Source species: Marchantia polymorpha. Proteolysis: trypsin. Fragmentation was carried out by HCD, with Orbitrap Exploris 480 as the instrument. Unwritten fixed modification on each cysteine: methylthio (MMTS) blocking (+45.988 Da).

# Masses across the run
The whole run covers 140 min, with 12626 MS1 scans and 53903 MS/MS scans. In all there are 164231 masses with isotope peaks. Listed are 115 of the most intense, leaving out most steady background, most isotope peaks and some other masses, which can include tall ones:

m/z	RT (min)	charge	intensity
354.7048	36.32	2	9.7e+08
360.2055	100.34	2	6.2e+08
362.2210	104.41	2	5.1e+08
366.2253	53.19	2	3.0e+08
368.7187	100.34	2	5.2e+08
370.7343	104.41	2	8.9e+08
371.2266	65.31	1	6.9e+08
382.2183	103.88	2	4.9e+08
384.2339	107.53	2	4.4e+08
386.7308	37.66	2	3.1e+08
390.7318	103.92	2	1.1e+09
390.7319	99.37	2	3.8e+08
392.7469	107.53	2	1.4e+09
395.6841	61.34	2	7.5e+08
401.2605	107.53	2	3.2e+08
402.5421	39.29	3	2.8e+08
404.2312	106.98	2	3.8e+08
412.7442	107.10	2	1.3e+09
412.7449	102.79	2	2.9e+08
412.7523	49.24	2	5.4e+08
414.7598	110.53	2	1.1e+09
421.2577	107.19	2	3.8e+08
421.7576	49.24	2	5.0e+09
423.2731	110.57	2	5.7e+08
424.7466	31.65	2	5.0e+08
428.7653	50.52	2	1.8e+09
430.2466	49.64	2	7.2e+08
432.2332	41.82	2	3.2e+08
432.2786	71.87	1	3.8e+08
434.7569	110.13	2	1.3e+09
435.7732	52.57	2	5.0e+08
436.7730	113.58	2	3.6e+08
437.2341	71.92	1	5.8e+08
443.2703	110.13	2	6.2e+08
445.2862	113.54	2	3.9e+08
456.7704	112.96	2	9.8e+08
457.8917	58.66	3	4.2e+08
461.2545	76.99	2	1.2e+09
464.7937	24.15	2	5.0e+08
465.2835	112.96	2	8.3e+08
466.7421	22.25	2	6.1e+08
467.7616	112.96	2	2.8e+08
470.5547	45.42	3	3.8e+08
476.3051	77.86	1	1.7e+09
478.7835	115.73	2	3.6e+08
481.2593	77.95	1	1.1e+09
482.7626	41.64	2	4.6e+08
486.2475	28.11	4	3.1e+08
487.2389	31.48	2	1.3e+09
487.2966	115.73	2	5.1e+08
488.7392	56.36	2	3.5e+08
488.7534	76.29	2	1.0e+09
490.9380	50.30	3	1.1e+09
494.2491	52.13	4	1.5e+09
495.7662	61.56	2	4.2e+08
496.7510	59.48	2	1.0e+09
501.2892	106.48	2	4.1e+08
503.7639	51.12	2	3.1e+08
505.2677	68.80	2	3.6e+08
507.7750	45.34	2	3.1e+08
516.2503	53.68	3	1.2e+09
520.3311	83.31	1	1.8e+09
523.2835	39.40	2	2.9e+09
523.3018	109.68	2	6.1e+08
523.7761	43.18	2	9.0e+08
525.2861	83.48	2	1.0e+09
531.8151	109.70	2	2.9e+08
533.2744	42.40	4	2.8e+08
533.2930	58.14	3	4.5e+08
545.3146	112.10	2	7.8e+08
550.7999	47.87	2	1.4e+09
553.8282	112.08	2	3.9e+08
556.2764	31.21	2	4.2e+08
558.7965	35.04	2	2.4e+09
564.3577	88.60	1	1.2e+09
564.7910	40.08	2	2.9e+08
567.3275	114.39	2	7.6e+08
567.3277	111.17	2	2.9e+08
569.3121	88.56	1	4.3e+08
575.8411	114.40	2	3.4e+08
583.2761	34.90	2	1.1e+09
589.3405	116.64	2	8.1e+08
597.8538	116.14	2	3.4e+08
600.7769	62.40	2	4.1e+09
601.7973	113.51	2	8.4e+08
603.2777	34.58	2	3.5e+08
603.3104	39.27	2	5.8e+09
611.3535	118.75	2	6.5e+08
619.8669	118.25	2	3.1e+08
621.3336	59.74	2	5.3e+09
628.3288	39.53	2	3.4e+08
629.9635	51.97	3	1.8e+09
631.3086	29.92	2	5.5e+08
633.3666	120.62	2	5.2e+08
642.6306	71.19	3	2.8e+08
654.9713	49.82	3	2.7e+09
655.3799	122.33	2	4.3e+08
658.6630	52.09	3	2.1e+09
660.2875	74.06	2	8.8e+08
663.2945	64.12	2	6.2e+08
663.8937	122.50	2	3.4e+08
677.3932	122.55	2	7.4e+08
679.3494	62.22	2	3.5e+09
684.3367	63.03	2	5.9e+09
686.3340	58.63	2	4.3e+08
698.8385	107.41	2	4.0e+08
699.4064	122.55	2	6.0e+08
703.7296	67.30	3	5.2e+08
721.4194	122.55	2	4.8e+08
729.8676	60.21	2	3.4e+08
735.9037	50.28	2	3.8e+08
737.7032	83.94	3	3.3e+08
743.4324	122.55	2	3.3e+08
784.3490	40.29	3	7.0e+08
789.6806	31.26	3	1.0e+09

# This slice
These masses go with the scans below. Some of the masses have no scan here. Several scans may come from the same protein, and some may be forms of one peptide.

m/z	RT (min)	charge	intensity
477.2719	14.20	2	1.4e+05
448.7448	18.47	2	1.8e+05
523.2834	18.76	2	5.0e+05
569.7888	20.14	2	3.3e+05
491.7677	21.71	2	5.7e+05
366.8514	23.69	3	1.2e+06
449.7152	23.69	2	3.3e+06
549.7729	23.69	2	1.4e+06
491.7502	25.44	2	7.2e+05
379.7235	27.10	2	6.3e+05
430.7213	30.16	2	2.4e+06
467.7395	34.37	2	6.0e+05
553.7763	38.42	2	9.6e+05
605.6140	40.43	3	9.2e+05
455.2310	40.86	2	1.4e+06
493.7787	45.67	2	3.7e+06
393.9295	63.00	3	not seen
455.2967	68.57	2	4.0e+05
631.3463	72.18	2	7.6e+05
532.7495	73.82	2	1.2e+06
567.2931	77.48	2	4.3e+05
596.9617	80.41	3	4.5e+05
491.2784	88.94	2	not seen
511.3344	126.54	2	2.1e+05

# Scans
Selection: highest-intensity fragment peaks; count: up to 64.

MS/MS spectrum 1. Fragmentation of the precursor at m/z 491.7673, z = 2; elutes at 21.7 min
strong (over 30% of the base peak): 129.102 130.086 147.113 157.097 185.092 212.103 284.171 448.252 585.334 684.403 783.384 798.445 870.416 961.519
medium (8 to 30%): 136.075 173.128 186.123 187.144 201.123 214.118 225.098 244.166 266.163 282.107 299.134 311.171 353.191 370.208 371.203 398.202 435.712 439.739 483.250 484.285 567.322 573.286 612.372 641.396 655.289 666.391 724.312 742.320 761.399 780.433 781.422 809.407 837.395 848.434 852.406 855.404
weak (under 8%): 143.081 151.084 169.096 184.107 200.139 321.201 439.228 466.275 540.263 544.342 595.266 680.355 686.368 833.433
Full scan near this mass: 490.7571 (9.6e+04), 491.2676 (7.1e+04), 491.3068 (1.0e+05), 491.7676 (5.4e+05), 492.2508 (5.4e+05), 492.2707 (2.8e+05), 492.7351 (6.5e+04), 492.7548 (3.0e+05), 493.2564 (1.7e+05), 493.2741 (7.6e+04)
Putative IDs:
#1 SPNVTLSHK [confident, 99%]
Peak identities: 129.10 (y1-H2O), 585.33 (y5), 157.10 (a2), 798.45 (y7), 147.11 (y1), 448.25 (y8 2+), 185.09 (b2), 212.10 (internal-PN), 684.40 (y6), 130.09 (y1-NH3), 284.17 (y2), 371.20 (y3), 186.12 (internal-NV-CO), 439.74 (y8-NH3 2+), 299.13 (b3), 484.29 (y4), 173.13 (internal-VT-CO), 370.21 (a4), 781.42 (y7-NH3), 483.25 (precursor-NH3 2+), 266.16 (y2-H2O), 282.11 (b3-NH3), 780.43 (y7-H2O), 201.12 (internal-VT), 398.20 (b4), 311.17 (internal-PNV), 225.10 (internal-SH), 353.19 (y3-H2O), 214.12 (internal-NV), 567.32 (y5-H2O), 666.39 (y6-H2O), 439.23 (internal-TLSH), 184.11 (internal-PN-CO), 466.28 (y4-H2O)

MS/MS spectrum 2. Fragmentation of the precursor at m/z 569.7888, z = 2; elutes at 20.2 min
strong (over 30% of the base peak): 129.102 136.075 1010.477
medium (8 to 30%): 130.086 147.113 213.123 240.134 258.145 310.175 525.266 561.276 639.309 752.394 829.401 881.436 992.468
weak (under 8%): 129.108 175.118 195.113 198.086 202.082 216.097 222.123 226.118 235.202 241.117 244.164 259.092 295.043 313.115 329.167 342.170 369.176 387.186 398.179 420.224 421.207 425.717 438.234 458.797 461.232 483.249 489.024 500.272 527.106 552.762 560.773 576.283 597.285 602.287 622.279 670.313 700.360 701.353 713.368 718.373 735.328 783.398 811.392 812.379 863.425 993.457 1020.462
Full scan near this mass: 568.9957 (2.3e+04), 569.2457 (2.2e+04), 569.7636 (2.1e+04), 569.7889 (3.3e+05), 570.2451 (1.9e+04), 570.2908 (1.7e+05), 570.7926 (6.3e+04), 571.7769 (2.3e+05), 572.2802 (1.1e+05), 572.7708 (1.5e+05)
Putative IDs:
#1 KEELNSQYK [confident, 99%]
Peak identities: 129.10 (y1-H2O), 1010.48 (y8), 136.08 (imm. Y), 881.44 (y7), 147.11 (y1), 310.18 (y2), 752.39 (y6), 639.31 (y5), 240.13 (b2-H2O), 130.09 (y1-NH3), 561.28 (precursor-NH3 2+), 525.27 (y4), 829.40 (b7), 992.47 (b8), 258.15 (b2), 863.43 (y7-H2O), 993.46 (y8-NH3), 241.12 (b2-NH3), 421.21 (y3-NH3), 597.29 (b5-NH3), 342.17 (b6-H2O 2+), 812.38 (b7-NH3), 369.18 (b3-H2O), 216.10 (internal-SQ), 202.08 (internal-NS), 387.19 (b3), 811.39 (b7-H2O), 500.27 (b4), 259.09 (internal-EE), 483.25 (b4-NH3), 420.22 (y3-H2O), 622.28 (y5-NH3), 438.23 (y3), 198.09 (internal-SQ-H2O)

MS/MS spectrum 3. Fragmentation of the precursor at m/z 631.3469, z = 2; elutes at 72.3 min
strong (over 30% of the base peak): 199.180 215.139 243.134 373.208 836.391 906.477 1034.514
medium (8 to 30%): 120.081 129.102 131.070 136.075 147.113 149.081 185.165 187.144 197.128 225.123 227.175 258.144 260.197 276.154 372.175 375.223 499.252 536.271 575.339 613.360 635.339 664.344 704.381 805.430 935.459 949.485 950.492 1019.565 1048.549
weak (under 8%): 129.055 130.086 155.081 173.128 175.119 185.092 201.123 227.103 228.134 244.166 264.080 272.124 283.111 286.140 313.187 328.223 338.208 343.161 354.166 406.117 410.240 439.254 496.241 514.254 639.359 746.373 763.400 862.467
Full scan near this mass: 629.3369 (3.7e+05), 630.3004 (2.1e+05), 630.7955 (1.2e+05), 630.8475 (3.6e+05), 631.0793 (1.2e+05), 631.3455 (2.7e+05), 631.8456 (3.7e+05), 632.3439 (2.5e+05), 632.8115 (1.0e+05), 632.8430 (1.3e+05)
Putative IDs:
#1 ELLTTESLVEK [confident, 99%]
Peak identities: 215.14 (a2), 906.48 (y8), 243.13 (b2), 129.10 (y1-H2O), 805.43 (y7), 147.11 (y1), 276.15 (y2), 575.34 (y5), 704.38 (y6), 1019.57 (y9), 375.22 (y3), 225.12 (b2-H2O), 258.14 (y2-H2O), 130.09 (y1-NH3), 328.22 (a3), 439.25 (b4-H2O), 338.21 (b3-H2O)

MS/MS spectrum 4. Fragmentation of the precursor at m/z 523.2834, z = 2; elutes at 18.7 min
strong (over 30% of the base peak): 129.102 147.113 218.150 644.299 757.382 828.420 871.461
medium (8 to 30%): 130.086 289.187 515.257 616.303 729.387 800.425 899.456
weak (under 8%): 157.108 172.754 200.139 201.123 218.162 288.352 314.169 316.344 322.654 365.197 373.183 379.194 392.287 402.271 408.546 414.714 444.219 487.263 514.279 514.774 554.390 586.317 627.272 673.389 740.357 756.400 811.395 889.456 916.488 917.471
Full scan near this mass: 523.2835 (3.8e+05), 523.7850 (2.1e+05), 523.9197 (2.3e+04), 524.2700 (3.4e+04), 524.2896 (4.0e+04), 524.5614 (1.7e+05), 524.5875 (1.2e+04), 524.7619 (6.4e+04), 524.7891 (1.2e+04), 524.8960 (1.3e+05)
Putative IDs:
#1 RSEAAEIAAK [confident, 99%]
Peak identities: 644.30 (b6), 828.42 (b8), 147.11 (y1), 757.38 (b7), 218.15 (y2), 129.10 (y1-H2O), 871.46 (a9), 130.09 (y1-NH3), 899.46 (b9), 800.43 (a8), 289.19 (y3), 515.26 (b5), 729.39 (a7), 616.30 (a6), 200.14 (y2-H2O), 379.19 (b7 2+), 322.65 (b6 2+), 402.27 (y4), 627.27 (b6-NH3), 514.77 (precursor-NH3 2+), 414.71 (b8 2+), 201.12 (y2-NH3), 740.36 (b7-NH3), 514.28 (precursor-H2O 2+), 444.22 (b4), 811.40 (b8-NH3), 487.26 (a5), 373.18 (b3), 673.39 (y7), 889.46 (y9), 314.17 (internal-AEI)

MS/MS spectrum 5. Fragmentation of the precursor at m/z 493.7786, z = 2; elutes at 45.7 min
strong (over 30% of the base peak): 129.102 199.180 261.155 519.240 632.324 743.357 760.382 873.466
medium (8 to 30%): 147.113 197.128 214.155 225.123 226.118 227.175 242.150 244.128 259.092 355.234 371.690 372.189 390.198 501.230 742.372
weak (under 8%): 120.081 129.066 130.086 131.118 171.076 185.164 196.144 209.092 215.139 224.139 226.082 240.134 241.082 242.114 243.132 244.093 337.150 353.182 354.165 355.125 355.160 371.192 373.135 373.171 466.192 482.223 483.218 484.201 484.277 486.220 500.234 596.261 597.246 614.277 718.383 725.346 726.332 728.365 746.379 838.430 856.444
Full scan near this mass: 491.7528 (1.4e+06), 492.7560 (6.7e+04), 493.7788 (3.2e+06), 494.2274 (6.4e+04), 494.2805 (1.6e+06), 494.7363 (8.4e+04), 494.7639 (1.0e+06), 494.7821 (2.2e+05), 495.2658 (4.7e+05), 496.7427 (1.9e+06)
Putative IDs:
#1 ILQIEENK [confident, 99%]
Peak identities: 199.18 (a2), 743.36 (y6-NH3), 632.32 (y5), 760.38 (y6), 261.16 (y2), 519.24 (y4), 873.47 (y7), 129.10 (y1-H2O), 227.18 (b2), 742.37 (y6-H2O), 242.15 (internal-LQ), 372.19 (y3-H2O), 371.69 (y6-H2O 2+), 390.20 (y3), 501.23 (y4-H2O), 355.23 (b3), 147.11 (y1), 225.12 (internal-IE-H2O), 214.16 (internal-LQ-CO), 244.13 (y2-NH3), 259.09 (internal-EE), 243.13 (internal-IE), 371.19 (internal-QIE), 130.09 (y1-NH3), 241.08 (internal-EE-H2O), 353.18 (internal-QIE-H2O), 500.23 (internal-QIEE), 355.13 (internal-EEN-H2O), 373.14 (internal-EEN), 215.14 (internal-IE-CO), 244.09 (internal-EN), 484.28 (internal-LQIE), 373.17 (y3-NH3), 856.44 (y7-NH3), 486.22 (internal-IEEN), 226.08 (internal-EN-H2O)

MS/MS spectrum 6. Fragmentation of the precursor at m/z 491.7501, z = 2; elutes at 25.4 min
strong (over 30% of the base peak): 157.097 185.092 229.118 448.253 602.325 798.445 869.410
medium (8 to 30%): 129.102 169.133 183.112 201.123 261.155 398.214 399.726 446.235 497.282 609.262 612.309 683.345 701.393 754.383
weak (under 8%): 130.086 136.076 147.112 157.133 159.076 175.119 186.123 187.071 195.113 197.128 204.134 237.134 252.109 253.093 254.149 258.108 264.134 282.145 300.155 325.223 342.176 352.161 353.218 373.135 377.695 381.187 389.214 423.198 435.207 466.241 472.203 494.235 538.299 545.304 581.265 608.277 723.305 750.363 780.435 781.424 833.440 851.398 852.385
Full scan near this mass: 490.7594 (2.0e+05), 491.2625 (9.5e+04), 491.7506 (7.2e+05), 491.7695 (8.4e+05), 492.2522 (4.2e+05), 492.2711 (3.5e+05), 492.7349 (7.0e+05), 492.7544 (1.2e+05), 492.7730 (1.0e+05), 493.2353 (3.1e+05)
Putative IDs:
#1 IDAADVHNK [confident, 99%]
Peak identities: 869.41 (y8), 229.12 (b2), 398.21 (y3), 261.16 (y2), 754.38 (y7), 201.12 (a2), 683.35 (y6), 612.31 (y5), 497.28 (y4), 129.10 (y1-H2O), 282.15 (b3-H2O), 300.16 (b3), 147.11 (y1), 352.16 (internal-DVH), 381.19 (y3-NH3), 373.14 (internal-DAAD), 852.39 (y8-NH3), 851.40 (y8-H2O), 342.18 (y6 2+), 130.09 (y1-NH3), 435.21 (y8 2+), 258.11 (internal-DAA), 423.20 (internal-ADVH), 377.70 (y7 2+)

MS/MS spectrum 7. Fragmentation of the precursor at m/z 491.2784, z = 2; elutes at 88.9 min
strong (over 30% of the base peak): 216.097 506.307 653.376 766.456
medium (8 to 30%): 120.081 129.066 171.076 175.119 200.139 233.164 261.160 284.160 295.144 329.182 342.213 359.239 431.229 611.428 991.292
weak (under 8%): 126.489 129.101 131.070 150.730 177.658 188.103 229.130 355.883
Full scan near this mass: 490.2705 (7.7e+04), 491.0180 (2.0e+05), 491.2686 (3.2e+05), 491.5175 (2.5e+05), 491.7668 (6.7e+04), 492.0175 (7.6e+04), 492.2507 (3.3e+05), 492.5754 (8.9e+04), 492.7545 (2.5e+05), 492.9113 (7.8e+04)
Putative IDs:
#1 TNLFFIAR [confident, 99%]
Peak identities: 216.10 (b2), 506.31 (y4), 653.38 (y5), 766.46 (y6), 175.12 (y1), 120.08 (imm. F), 359.24 (y3), 233.16 (internal-LF-CO), 342.21 (y3-NH3), 329.18 (b3), 261.16 (internal-LF), 295.14 (internal-FF), 229.13 (y2-NH3), 188.10 (a2)

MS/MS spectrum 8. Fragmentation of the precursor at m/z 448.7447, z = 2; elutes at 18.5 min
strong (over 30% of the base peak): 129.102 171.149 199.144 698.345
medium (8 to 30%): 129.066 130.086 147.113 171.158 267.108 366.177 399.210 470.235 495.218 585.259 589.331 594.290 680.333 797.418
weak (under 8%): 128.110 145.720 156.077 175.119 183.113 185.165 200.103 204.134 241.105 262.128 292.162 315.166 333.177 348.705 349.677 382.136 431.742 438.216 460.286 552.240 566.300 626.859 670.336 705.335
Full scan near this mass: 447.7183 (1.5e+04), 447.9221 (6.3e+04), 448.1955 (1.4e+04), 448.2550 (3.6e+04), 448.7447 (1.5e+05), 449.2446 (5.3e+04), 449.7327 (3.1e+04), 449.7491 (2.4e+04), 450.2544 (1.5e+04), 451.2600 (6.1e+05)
Putative IDs:
#1 VVLDHEGK [confident, 99%]
Peak identities: 171.15 (a2), 698.35 (y6), 199.14 (b2), 129.10 (y1-H2O), 470.24 (y4), 495.22 (internal-LDHE), 585.26 (y5), 797.42 (y7), 366.18 (internal-LDH), 267.11 (internal-HE), 680.33 (y6-H2O), 147.11 (y1), 399.21 (y7 2+), 130.09 (y1-NH3), 333.18 (y3), 382.14 (internal-DHE), 315.17 (y3-H2O), 349.68 (y6 2+), 204.13 (y2)

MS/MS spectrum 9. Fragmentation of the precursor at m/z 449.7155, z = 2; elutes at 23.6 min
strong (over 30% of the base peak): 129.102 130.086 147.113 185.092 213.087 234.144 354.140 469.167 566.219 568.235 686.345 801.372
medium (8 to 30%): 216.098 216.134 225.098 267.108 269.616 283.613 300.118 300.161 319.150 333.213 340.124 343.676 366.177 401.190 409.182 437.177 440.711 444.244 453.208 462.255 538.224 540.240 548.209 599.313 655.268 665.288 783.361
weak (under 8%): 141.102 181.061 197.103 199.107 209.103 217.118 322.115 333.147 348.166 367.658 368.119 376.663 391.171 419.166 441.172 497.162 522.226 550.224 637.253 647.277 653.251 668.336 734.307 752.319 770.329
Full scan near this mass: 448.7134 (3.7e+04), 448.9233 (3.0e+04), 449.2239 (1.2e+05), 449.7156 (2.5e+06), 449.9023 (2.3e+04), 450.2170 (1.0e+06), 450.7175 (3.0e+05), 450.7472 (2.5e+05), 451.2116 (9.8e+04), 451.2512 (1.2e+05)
Putative IDs:
#1 PDSHEVSK [confident, 99%]
Peak identities: 801.37 (y7), 129.10 (y1-H2O), 686.35 (y6), 234.14 (y2), 469.17 (internal-DSHE), 566.22 (b5), 213.09 (b2), 147.11 (y1), 185.09 (a2), 130.09 (y1-NH3), 354.14 (internal-SHE), 462.26 (y4), 225.10 (internal-SH), 216.13 (y2-H2O), 283.61 (b5 2+), 453.21 (internal-SHEV), 599.31 (y5), 437.18 (b4), 665.29 (b6), 333.21 (y3), 340.12 (internal-DSH), 267.11 (internal-HE), 440.71 (precursor-H2O 2+), 343.68 (y6 2+), 538.22 (a5), 783.36 (y7-H2O), 409.18 (a4), 548.21 (b5-H2O), 401.19 (y7 2+), 444.24 (y4-H2O), 300.16 (y5 2+), 366.18 (internal-HEV), 300.12 (b3), 734.31 (b7-H2O), 752.32 (b7), 348.17 (internal-HEV-H2O), 322.12 (internal-DSH-H2O), 419.17 (b4-H2O), 333.15 (b6 2+), 197.10 (internal-SH-CO), 668.34 (y6-H2O), 376.66 (b7 2+), 217.12 (y2-NH3), 367.66 (b7-H2O 2+), 647.28 (b6-H2O)

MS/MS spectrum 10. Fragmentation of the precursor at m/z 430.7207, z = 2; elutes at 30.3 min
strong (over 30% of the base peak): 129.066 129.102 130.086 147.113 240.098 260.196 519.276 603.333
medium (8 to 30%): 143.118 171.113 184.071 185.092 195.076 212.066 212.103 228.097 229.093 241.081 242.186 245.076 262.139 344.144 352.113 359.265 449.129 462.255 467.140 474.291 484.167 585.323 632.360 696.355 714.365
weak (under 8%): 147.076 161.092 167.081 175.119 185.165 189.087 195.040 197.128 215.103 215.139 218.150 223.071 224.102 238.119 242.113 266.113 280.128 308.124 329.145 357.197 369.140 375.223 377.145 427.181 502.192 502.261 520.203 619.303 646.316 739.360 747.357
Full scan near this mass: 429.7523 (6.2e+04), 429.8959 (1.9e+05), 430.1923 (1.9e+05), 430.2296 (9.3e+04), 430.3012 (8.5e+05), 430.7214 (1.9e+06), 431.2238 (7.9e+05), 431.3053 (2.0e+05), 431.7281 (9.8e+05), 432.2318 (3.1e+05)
Putative IDs:
#1 EQEDVLK [probable, 95%]
Peak identities: 147.11 (y1), 260.20 (y2), 129.10 (y1-H2O), 130.09 (y1-NH3), 240.10 (b2-H2O), 603.33 (y5), 474.29 (y4), 344.14 (internal-EDV), 359.27 (y3), 714.37 (y6-NH3), 585.32 (y5-H2O), 245.08 (internal-ED), 484.17 (b4-H2O), 242.19 (y2-H2O), 241.08 (b2-NH3), 369.14 (b3-H2O), 357.20 (y6-H2O 2+), 215.10 (internal-DV)

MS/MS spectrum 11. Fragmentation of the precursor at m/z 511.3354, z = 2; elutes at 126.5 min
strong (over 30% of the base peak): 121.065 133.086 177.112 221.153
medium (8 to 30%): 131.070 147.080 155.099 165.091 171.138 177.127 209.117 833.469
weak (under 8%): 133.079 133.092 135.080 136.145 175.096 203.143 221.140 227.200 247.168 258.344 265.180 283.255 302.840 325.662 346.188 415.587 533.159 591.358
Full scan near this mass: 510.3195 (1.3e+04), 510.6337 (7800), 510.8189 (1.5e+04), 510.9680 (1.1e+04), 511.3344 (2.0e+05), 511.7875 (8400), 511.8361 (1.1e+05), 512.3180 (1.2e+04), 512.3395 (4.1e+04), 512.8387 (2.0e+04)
Putative IDs: unidentified

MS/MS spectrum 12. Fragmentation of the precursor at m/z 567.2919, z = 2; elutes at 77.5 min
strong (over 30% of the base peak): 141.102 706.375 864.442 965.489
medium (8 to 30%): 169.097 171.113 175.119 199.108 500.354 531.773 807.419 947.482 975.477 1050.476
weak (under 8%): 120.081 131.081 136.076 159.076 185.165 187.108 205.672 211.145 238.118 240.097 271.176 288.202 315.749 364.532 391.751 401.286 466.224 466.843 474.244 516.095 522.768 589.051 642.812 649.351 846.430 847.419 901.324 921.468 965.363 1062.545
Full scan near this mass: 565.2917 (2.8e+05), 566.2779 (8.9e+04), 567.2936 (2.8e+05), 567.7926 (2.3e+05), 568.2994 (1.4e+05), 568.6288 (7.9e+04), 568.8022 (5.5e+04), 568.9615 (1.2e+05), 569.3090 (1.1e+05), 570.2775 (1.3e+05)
Putative IDs:
#1 APTGTGCVLLR [confident, 99%]
Peak identities: 965.49 (y9), 864.44 (y8), 141.10 (a2), 706.38 (y6), 169.10 (b2), 171.11 (internal-PT-CO), 175.12 (y1), 807.42 (y7), 531.77 (y10 2+), 199.11 (internal-PT), 947.48 (y9-H2O), 500.35 (y4), 401.29 (y3), 1062.55 (y10), 649.35 (y5), 474.24 (y9-H2O 2+), 288.20 (y2), 131.08 (internal-TG-CO), 846.43 (y8-H2O), 522.77 (y10-H2O 2+), 271.18 (y2-NH3), 847.42 (y8-NH3), 159.08 (internal-TG)

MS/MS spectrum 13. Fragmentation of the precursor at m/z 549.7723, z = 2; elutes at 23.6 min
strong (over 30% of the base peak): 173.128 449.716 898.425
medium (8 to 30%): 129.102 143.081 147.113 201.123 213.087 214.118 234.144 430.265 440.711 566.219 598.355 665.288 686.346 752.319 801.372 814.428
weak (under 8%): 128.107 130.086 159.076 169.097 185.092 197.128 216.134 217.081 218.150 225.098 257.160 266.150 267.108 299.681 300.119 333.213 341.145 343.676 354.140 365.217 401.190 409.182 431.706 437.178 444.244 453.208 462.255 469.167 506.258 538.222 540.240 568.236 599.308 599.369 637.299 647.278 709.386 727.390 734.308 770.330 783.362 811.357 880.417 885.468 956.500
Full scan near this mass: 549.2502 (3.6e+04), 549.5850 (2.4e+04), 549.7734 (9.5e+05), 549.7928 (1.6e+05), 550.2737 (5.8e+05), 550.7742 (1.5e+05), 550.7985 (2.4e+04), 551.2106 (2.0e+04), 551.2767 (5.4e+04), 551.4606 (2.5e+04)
Against scan 9, the neutral mass is about 200.11 Da heavier. The two peak together, so the shorter may have broken off the longer in the ion source. Shared peaks include scan 9's y2, y3, y4, y5, y6, y6 2+, y7 and y7 2+. Moved by the same mass: that scan's b4 to 637.30 (b6 here).
Putative IDs:
#1 SLPDSHEVSK [confident, 99%]
Peak identities: 173.13 (a2), 449.72 (y8 2+), 898.43 (y8), 801.37 (y7), 686.35 (y6), 665.29 (internal-PDSHEV), 566.22 (internal-PDSHE), 234.14 (y2), 440.71 (y8-H2O 2+), 201.12 (b2), 129.10 (y1-H2O), 147.11 (y1), 213.09 (internal-PD), 185.09 (internal-PD-CO), 462.26 (y4), 437.18 (internal-PDSH), 880.42 (y8-H2O), 599.31 (y5), 216.13 (y2-H2O), 130.09 (y1-NH3), 333.21 (y3), 453.21 (internal-SHEV), 469.17 (internal-DSHE), 300.12 (internal-PDS), 401.19 (y7 2+), 343.68 (y6 2+), 354.14 (internal-SHE), 637.30 (b6), 783.36 (y7-H2O), 444.24 (y4-H2O), 506.26 (y9 2+), 225.10 (internal-SH), 267.11 (internal-HE)

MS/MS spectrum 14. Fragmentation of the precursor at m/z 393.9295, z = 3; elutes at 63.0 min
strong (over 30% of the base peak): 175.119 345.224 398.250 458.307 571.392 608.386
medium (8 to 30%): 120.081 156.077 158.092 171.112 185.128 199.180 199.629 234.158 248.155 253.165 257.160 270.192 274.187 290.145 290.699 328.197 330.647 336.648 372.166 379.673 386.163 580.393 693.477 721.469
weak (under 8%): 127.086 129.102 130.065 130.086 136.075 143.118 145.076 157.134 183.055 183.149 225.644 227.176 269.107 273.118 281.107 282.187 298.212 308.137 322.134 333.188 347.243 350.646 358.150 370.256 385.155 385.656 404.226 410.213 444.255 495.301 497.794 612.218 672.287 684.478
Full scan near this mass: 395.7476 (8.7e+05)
Putative IDs:
#1 LRQPLLIAVR with an M+1 precursor [confident, 99%]
Peak identities: 398.25 (b3), 458.31 (y4), 571.39 (y5), 175.12 (y1), 345.22 (y3), 608.39 (b5), 580.39 (a5), 721.47 (b6), 693.48 (a6), 270.19 (b2), 158.09 (y1-NH3), 274.19 (y2), 257.16 (y2-NH3), 199.63 (b3 2+), 253.17 (b2-NH3), 328.20 (y3-NH3), 199.18 (internal-LL-CO), 171.11 (internal-AV), 185.13 (internal-IA), 248.16 (b4 2+), 370.26 (a3), 157.13 (internal-IA-CO), 298.21 (internal-LIA), 143.12 (internal-AV-CO), 127.09 (b2-NH3 2+), 227.18 (internal-LL), 684.48 (y6), 495.30 (b4)

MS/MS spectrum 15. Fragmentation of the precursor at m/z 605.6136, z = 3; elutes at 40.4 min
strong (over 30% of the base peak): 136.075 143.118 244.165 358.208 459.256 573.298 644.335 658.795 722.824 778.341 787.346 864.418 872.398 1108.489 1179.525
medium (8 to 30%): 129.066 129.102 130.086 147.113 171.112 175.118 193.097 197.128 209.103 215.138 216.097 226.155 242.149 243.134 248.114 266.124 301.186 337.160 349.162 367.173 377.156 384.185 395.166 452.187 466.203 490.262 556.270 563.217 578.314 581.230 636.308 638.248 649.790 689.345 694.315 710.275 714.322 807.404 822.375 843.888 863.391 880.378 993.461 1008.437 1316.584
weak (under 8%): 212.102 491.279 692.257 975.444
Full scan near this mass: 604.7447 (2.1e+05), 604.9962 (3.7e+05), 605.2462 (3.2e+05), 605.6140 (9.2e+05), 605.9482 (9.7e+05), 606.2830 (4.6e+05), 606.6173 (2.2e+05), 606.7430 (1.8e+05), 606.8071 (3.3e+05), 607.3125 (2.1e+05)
Putative IDs:
#1 AGLEGAHADEGYANTGGPK [confident, 99%]
Peak identities: 136.08 (imm. Y), 644.34 (y7), 1179.53 (y12), 658.80 (y13 2+), 1108.49 (y11), 573.30 (y6), 778.34 (y16-H2O 2+), 864.42 (y9), 787.35 (y16 2+), 722.82 (y15 2+), 244.17 (y2), 872.40 (y18 2+), 143.12 (internal-GL-CO), 459.26 (y5), 358.21 (y4), 807.40 (y8), 129.10 (y1-H2O), 129.07 (b2), 993.46 (y10), 1008.44 (b11), 301.19 (y3), 147.11 (y1), 266.12 (internal-GAH), 209.10 (internal-AH), 242.15 (b3), 395.17 (internal-EGAH), 843.89 (y17 2+), 694.32 (y14 2+), 171.11 (internal-GL), 226.16 (y2-H2O), 649.79 (y13-H2O 2+), 1316.58 (y13), 556.27 (y6-NH3), 130.09 (y1-NH3), 243.13 (internal-LE), 215.14 (internal-LE-CO), 636.31 (b7), 822.38 (b9), 216.10 (internal-NT), 863.39 (y18-H2O 2+), 337.16 (internal-GAHA), 975.44 (y10-H2O), 212.10 (internal-GGP)

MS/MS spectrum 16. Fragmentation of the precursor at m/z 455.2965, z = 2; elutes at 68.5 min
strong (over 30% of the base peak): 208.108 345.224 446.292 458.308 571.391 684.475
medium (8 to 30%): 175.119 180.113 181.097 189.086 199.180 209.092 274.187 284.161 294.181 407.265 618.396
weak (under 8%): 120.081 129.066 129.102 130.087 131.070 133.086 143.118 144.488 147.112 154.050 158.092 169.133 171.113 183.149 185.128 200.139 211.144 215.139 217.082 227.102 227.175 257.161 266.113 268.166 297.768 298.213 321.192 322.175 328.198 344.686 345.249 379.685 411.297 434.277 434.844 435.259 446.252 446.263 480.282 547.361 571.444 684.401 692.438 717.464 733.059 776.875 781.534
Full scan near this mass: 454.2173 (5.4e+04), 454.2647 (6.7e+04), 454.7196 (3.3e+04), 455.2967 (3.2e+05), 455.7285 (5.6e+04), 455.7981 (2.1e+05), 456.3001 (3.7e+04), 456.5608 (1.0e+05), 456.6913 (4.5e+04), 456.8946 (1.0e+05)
Putative IDs:
#1 QPLLIAVR [confident, 99%]
Peak identities: 446.29 (precursor-H2O 2+), 458.31 (y4), 684.48 (y6), 345.22 (y3), 208.11 (b2-H2O), 571.39 (y5), 175.12 (y1), 199.18 (internal-LL-CO), 209.09 (b2-NH3), 618.40 (b6-H2O), 274.19 (y2), 227.18 (internal-LL), 158.09 (y1-NH3), 328.20 (y3-NH3), 435.26 (b4-NH3), 257.16 (y2-NH3), 143.12 (internal-AV-CO), 171.11 (internal-AV), 434.28 (b4-H2O), 717.46 (b7-H2O), 781.53 (y7), 322.18 (b3-NH3), 411.30 (internal-LLIA), 547.36 (b5-H2O), 183.15 (internal-PL-CO), 321.19 (b3-H2O), 211.14 (internal-PL), 185.13 (internal-IA), 298.21 (internal-LIA)

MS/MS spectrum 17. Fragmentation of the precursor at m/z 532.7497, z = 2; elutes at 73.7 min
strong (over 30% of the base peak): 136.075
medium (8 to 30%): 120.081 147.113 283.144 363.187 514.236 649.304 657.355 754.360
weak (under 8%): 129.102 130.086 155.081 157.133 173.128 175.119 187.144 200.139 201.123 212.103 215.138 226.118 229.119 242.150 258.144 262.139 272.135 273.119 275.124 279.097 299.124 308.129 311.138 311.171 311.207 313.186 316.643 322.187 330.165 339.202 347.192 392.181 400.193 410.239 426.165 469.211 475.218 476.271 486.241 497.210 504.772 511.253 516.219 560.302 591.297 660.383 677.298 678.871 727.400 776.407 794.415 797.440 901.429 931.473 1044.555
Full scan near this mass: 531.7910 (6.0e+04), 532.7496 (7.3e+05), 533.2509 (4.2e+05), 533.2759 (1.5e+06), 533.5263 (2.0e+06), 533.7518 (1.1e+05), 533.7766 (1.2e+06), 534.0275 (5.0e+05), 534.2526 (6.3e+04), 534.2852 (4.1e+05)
Putative IDs:
#1 YFYDITDK [confident, 99%]
Peak identities: 136.08 (imm. Y), 283.14 (a2), 120.08 (imm. F), 754.36 (y6), 363.19 (y3), 147.11 (y1), 476.27 (y4), 129.10 (y1-H2O), 262.14 (y2), 591.30 (y5), 901.43 (y7), 426.17 (internal-FYD), 130.09 (y1-NH3), 279.10 (internal-YD), 311.14 (b2), 201.12 (internal-DI-CO), 330.17 (internal-DIT), 187.14 (internal-IT-CO), 215.14 (internal-IT), 229.12 (internal-DI), 392.18 (internal-YDI)
Probably mixed in: RDQNYPGAIAIHHPNVAEK [z=4] - 272.14 (b2), 347.19 (y3), 400.19 (b3), 514.24 (b4), 560.30 (y5), 657.36 (y6), 677.30 (b5), 794.42 (y7), 931.47 (y8), 1044.56 (y9)

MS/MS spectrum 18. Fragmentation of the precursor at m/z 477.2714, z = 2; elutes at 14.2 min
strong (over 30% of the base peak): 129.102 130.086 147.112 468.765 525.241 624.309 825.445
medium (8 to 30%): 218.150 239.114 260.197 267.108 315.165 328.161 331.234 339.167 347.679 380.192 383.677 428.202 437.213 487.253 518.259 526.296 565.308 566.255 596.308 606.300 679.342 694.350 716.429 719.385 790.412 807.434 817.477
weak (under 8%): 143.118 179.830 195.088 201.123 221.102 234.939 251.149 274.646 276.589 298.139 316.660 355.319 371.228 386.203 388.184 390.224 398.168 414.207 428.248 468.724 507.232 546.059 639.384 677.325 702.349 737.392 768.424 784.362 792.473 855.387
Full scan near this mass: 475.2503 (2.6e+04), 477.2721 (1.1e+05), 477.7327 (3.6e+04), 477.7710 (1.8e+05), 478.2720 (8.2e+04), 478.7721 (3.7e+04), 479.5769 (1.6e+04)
Putative IDs:
#1 KGEIHELK [confident, 99%]
Peak identities: 129.10 (y1-H2O), 147.11 (y1), 825.45 (y7), 468.77 (precursor-NH3 2+), 130.09 (y1-NH3), 347.68 (b6 2+), 694.35 (b6), 807.43 (b7), 260.20 (y2), 437.21 (internal-GEIH), 315.17 (b3), 565.31 (b5), 526.30 (y4), 380.19 (internal-EIH), 790.41 (b7-NH3), 339.17 (b6-NH3 2+), 768.42 (y6), 371.23 (y3-H2O), 298.14 (b3-NH3), 428.25 (b4), 274.65 (b5-NH3 2+), 639.38 (y5), 677.33 (b6-NH3)

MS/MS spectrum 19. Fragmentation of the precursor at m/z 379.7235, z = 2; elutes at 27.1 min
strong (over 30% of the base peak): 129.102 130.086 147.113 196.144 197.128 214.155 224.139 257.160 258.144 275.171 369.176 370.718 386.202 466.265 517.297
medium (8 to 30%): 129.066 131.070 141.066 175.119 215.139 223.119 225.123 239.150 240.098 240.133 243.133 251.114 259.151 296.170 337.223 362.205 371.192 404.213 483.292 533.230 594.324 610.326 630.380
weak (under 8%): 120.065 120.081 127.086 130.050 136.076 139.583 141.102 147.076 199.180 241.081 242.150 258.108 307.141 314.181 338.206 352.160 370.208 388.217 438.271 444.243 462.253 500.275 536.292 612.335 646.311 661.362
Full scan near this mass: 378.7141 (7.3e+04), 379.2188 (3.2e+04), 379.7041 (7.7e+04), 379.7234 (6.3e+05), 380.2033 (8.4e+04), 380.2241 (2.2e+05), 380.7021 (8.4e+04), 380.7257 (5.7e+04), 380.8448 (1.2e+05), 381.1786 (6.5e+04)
Putative IDs:
#1 QIGEIAK [possible, 50%]
#2 AGLELQK [unlikely, 10%]
Peak identities (top candidate): 129.10 (y1-H2O), 370.72 (precursor-H2O 2+), 517.30 (y5), 147.11 (y1), 224.14 (b2-H2O), 130.09 (y1-NH3), 214.16 (a2), 225.12 (b2-NH3), 259.15 (y5 2+), 371.19 (internal-GEIA), 630.38 (y6), 594.32 (b6-H2O), 612.34 (b6), 500.28 (y5-NH3), 242.15 (b2)

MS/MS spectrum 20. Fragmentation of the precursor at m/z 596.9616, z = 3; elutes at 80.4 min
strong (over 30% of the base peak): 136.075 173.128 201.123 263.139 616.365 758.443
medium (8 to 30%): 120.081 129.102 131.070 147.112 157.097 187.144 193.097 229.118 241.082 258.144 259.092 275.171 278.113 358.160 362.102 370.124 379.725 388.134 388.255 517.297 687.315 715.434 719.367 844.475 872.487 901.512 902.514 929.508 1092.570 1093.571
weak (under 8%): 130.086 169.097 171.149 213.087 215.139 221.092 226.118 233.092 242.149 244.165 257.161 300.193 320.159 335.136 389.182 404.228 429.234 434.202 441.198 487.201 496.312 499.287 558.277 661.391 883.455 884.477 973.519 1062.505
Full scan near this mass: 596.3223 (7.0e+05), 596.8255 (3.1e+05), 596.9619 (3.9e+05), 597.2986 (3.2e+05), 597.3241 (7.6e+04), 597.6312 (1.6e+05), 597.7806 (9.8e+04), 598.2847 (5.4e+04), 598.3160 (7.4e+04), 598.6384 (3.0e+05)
Putative IDs:
#1 TVVEEEEEEVVEIQK [confident, 99%]
Peak identities: 173.13 (a2), 616.37 (y5), 201.12 (b2), 517.30 (y4), 715.43 (y6), 129.10 (y1-H2O), 844.48 (y7), 258.14 (y2-NH3), 147.11 (y1), 388.26 (y3), 275.17 (y2), 358.16 (internal-VEE), 370.12 (internal-EEE-H2O), 388.13 (internal-EEE), 687.32 (b6), 257.16 (y2-H2O), 130.09 (y1-NH3), 300.19 (b3), 973.52 (y8), 499.29 (y4-H2O), 429.23 (b4), 558.28 (b5), 487.20 (internal-VEEE)

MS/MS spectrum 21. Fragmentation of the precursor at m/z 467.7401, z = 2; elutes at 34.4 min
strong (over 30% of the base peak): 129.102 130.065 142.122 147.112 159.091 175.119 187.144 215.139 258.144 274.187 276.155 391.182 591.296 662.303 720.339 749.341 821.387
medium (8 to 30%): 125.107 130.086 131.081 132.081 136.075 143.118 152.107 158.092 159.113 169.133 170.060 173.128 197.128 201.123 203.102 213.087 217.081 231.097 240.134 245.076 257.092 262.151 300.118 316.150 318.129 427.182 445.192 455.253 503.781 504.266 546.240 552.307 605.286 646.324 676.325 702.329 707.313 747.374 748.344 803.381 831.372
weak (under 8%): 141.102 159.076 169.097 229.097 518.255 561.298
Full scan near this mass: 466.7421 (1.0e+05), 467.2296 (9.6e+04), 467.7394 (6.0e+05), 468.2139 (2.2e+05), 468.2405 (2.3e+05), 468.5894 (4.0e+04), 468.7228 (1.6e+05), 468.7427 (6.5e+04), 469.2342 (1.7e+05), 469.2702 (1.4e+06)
Putative IDs:
#1 LTESLDEK [confident, 99%]
Peak identities: 821.39 (y7), 187.14 (a2), 720.34 (y6), 591.30 (y5), 276.16 (y2), 258.14 (y2-H2O), 391.18 (y3), 129.10 (y1-H2O), 147.11 (y1), 215.14 (b2), 702.33 (y6-H2O), 197.13 (b2-H2O), 504.27 (y4), 130.09 (y1-NH3), 803.38 (y7-H2O), 316.15 (internal-SLD), 318.13 (internal-TES), 445.19 (internal-ESLD), 300.12 (internal-TES-H2O)

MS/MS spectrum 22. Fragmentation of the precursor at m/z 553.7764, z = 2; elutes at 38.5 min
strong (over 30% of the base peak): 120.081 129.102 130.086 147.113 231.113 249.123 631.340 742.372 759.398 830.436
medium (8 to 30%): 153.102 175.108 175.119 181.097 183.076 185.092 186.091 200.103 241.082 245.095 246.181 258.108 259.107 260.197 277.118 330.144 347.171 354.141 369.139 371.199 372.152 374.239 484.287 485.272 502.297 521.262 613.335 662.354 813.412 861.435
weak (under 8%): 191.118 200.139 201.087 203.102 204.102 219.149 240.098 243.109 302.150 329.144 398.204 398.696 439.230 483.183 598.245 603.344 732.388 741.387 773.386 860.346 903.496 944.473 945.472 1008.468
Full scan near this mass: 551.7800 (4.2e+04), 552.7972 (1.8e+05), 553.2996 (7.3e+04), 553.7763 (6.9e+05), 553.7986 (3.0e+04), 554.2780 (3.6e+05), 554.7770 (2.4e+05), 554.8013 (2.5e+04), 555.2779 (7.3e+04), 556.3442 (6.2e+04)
Putative IDs:
#1 EFAQEQNIK [confident, 99%]
Peak identities: 249.12 (a2), 120.08 (imm. F), 830.44 (y7), 631.34 (y5), 147.11 (y1), 742.37 (y6-NH3), 129.10 (y1-H2O), 759.40 (y6), 130.09 (y1-NH3), 374.24 (y3), 502.30 (y4), 200.10 (internal-AQ), 277.12 (b2), 259.11 (b2-H2O), 330.14 (b3-H2O), 258.11 (internal-QE), 485.27 (y4-NH3), 260.20 (y2), 484.29 (y4-H2O), 354.14 (internal-EQN-H2O), 347.17 (internal-FAQ), 371.20 (y6-H2O 2+), 613.34 (y5-H2O), 813.41 (y7-NH3), 372.15 (internal-EQN), 741.39 (y6-H2O), 243.11 (internal-QN), 240.10 (internal-QE-H2O), 329.14 (internal-AQE)

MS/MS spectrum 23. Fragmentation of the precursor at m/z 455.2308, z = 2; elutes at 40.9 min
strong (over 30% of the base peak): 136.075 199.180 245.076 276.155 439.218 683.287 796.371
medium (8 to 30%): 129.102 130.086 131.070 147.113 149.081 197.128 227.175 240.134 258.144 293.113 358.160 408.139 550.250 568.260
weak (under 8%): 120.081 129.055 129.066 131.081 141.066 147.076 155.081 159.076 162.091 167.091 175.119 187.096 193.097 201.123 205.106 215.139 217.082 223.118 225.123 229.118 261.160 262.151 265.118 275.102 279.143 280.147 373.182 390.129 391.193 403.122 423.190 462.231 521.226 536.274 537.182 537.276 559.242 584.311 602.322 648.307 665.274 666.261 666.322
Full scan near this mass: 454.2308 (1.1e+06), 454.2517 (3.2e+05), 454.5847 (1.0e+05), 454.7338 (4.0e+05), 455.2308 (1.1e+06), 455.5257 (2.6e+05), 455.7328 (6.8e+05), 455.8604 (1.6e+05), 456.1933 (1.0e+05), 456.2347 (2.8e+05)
Putative IDs:
#1 LIDEYEK [probable, 95%]
Peak identities: 199.18 (a2), 683.29 (y5), 136.08 (imm. Y), 796.37 (y6), 245.08 (internal-DE), 439.22 (y3), 276.16 (y2), 147.11 (y1), 258.14 (y2-H2O), 129.10 (y1-H2O), 293.11 (internal-EY), 408.14 (internal-DEY), 568.26 (y4), 130.09 (y1-NH3), 358.16 (internal-IDE), 227.18 (b2), 550.25 (y4-H2O), 217.08 (internal-DE-CO), 265.12 (internal-EY-CO), 537.18 (internal-DEYE), 229.12 (internal-ID), 521.23 (internal-IDEY), 665.27 (y5-H2O), 666.26 (y5-NH3), 201.12 (internal-ID-CO), 390.13 (internal-DEY-H2O), 275.10 (internal-EY-H2O)

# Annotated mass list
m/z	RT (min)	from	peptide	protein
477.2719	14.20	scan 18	KGEIHELK	Beta-adaptin-like protein (A0A176WKW5)
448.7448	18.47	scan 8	VVLDHEGK	Uncharacterized protein (A0A176VML5)
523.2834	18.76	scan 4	RSEAAEIAAK	Pescadillo homolog (A0A176VMK7)
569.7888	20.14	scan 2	KEELNSQYK	Beta-adaptin-like protein (A0A176WKW5)
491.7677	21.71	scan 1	SPNVTLSHK	Caprin-1 dimerization domain-containing protein (A0A176WQA0)
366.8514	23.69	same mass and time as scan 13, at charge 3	SLPDSHEVSK	Beta-adaptin-like protein (A0A176WKW5)
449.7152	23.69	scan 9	PDSHEVSK	Beta-adaptin-like protein (A0A176WKW5)
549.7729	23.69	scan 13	SLPDSHEVSK	Beta-adaptin-like protein (A0A176WKW5)
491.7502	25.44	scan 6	IDAADVHNK	Large ribosomal subunit protein eL14 domain-containing protein (A0A176WRL1)
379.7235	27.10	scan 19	QIGEIAK (only a guess)	-
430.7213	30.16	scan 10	EQEDVLK	Caprin-1 dimerization domain-containing protein (A0A176WQA0)
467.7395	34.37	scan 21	LTESLDEK	Uncharacterized protein (A0A176VML5)
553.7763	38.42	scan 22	EFAQEQNIK	Aconitase/3-isopropylmalate dehydratase large subunit alpha/beta/alpha domain-containing protein (A0A176VF13)
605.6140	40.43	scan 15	AGLEGAHADEGYANTGGPK	Caprin-1 dimerization domain-containing protein (A0A176WQA0)
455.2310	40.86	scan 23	LIDEYEK	Caprin-1 dimerization domain-containing protein (A0A176WQA0)
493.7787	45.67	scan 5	ILQIEENK	Caprin-1 dimerization domain-containing protein (A0A176WQA0)
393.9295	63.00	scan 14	LRQPLLIAVR with an M+1 precursor	Caprin-1 dimerization domain-containing protein (A0A176WQA0)
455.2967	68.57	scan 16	QPLLIAVR	Caprin-1 dimerization domain-containing protein (A0A176WQA0)
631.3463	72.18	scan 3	ELLTTESLVEK	Uncharacterized protein (A0A176VML5)
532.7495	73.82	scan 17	YFYDITDK	Aconitase/3-isopropylmalate dehydratase large subunit alpha/beta/alpha domain-containing protein (A0A176VF13)
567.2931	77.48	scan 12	APTGTGCVLLR	Large ribosomal subunit protein uL15/eL18 domain-containing protein (A0A176WTB9)
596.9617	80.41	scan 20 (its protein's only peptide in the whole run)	TVVEEEEEEVVEIQK	OVATE domain-containing protein (A0AAF6B2D1) (rests on one peptide)
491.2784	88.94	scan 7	TNLFFIAR	Beta-adaptin-like protein (A0A176WKW5)
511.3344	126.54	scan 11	unassigned	-

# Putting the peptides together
- Scans 1, 5, 10, 14, 15, 16 and 23: 7 peptides of Caprin-1 dimerization domain-containing protein (AXG93_3472s1110, A0A176WQA0). These scans cover residues 2-20, 42-49, 58-64, 72-88 and 267-275 of its 579 residues.
- Scans 2, 7, 9, 13 and 18: 5 peptides of Beta-adaptin-like protein (AXG93_1200s1350, A0A176WKW5). These scans cover residues 14-29, 820-829 and 849-856 of its 916 residues.
- Scans 3, 8 and 21: 3 peptides of Uncharacterized protein (AXG93_4170s1040, A0A176VML5). These scans cover residues 744-751, 867-877 and 1755-1762 of its 2247 residues.
- Scans 17 and 22: 2 peptides of Aconitase/3-isopropylmalate dehydratase large subunit alpha/beta/alpha domain-containing protein (AXG93_1783s1150, A0A176VF13). These scans cover residues 155-171 of its 512 residues.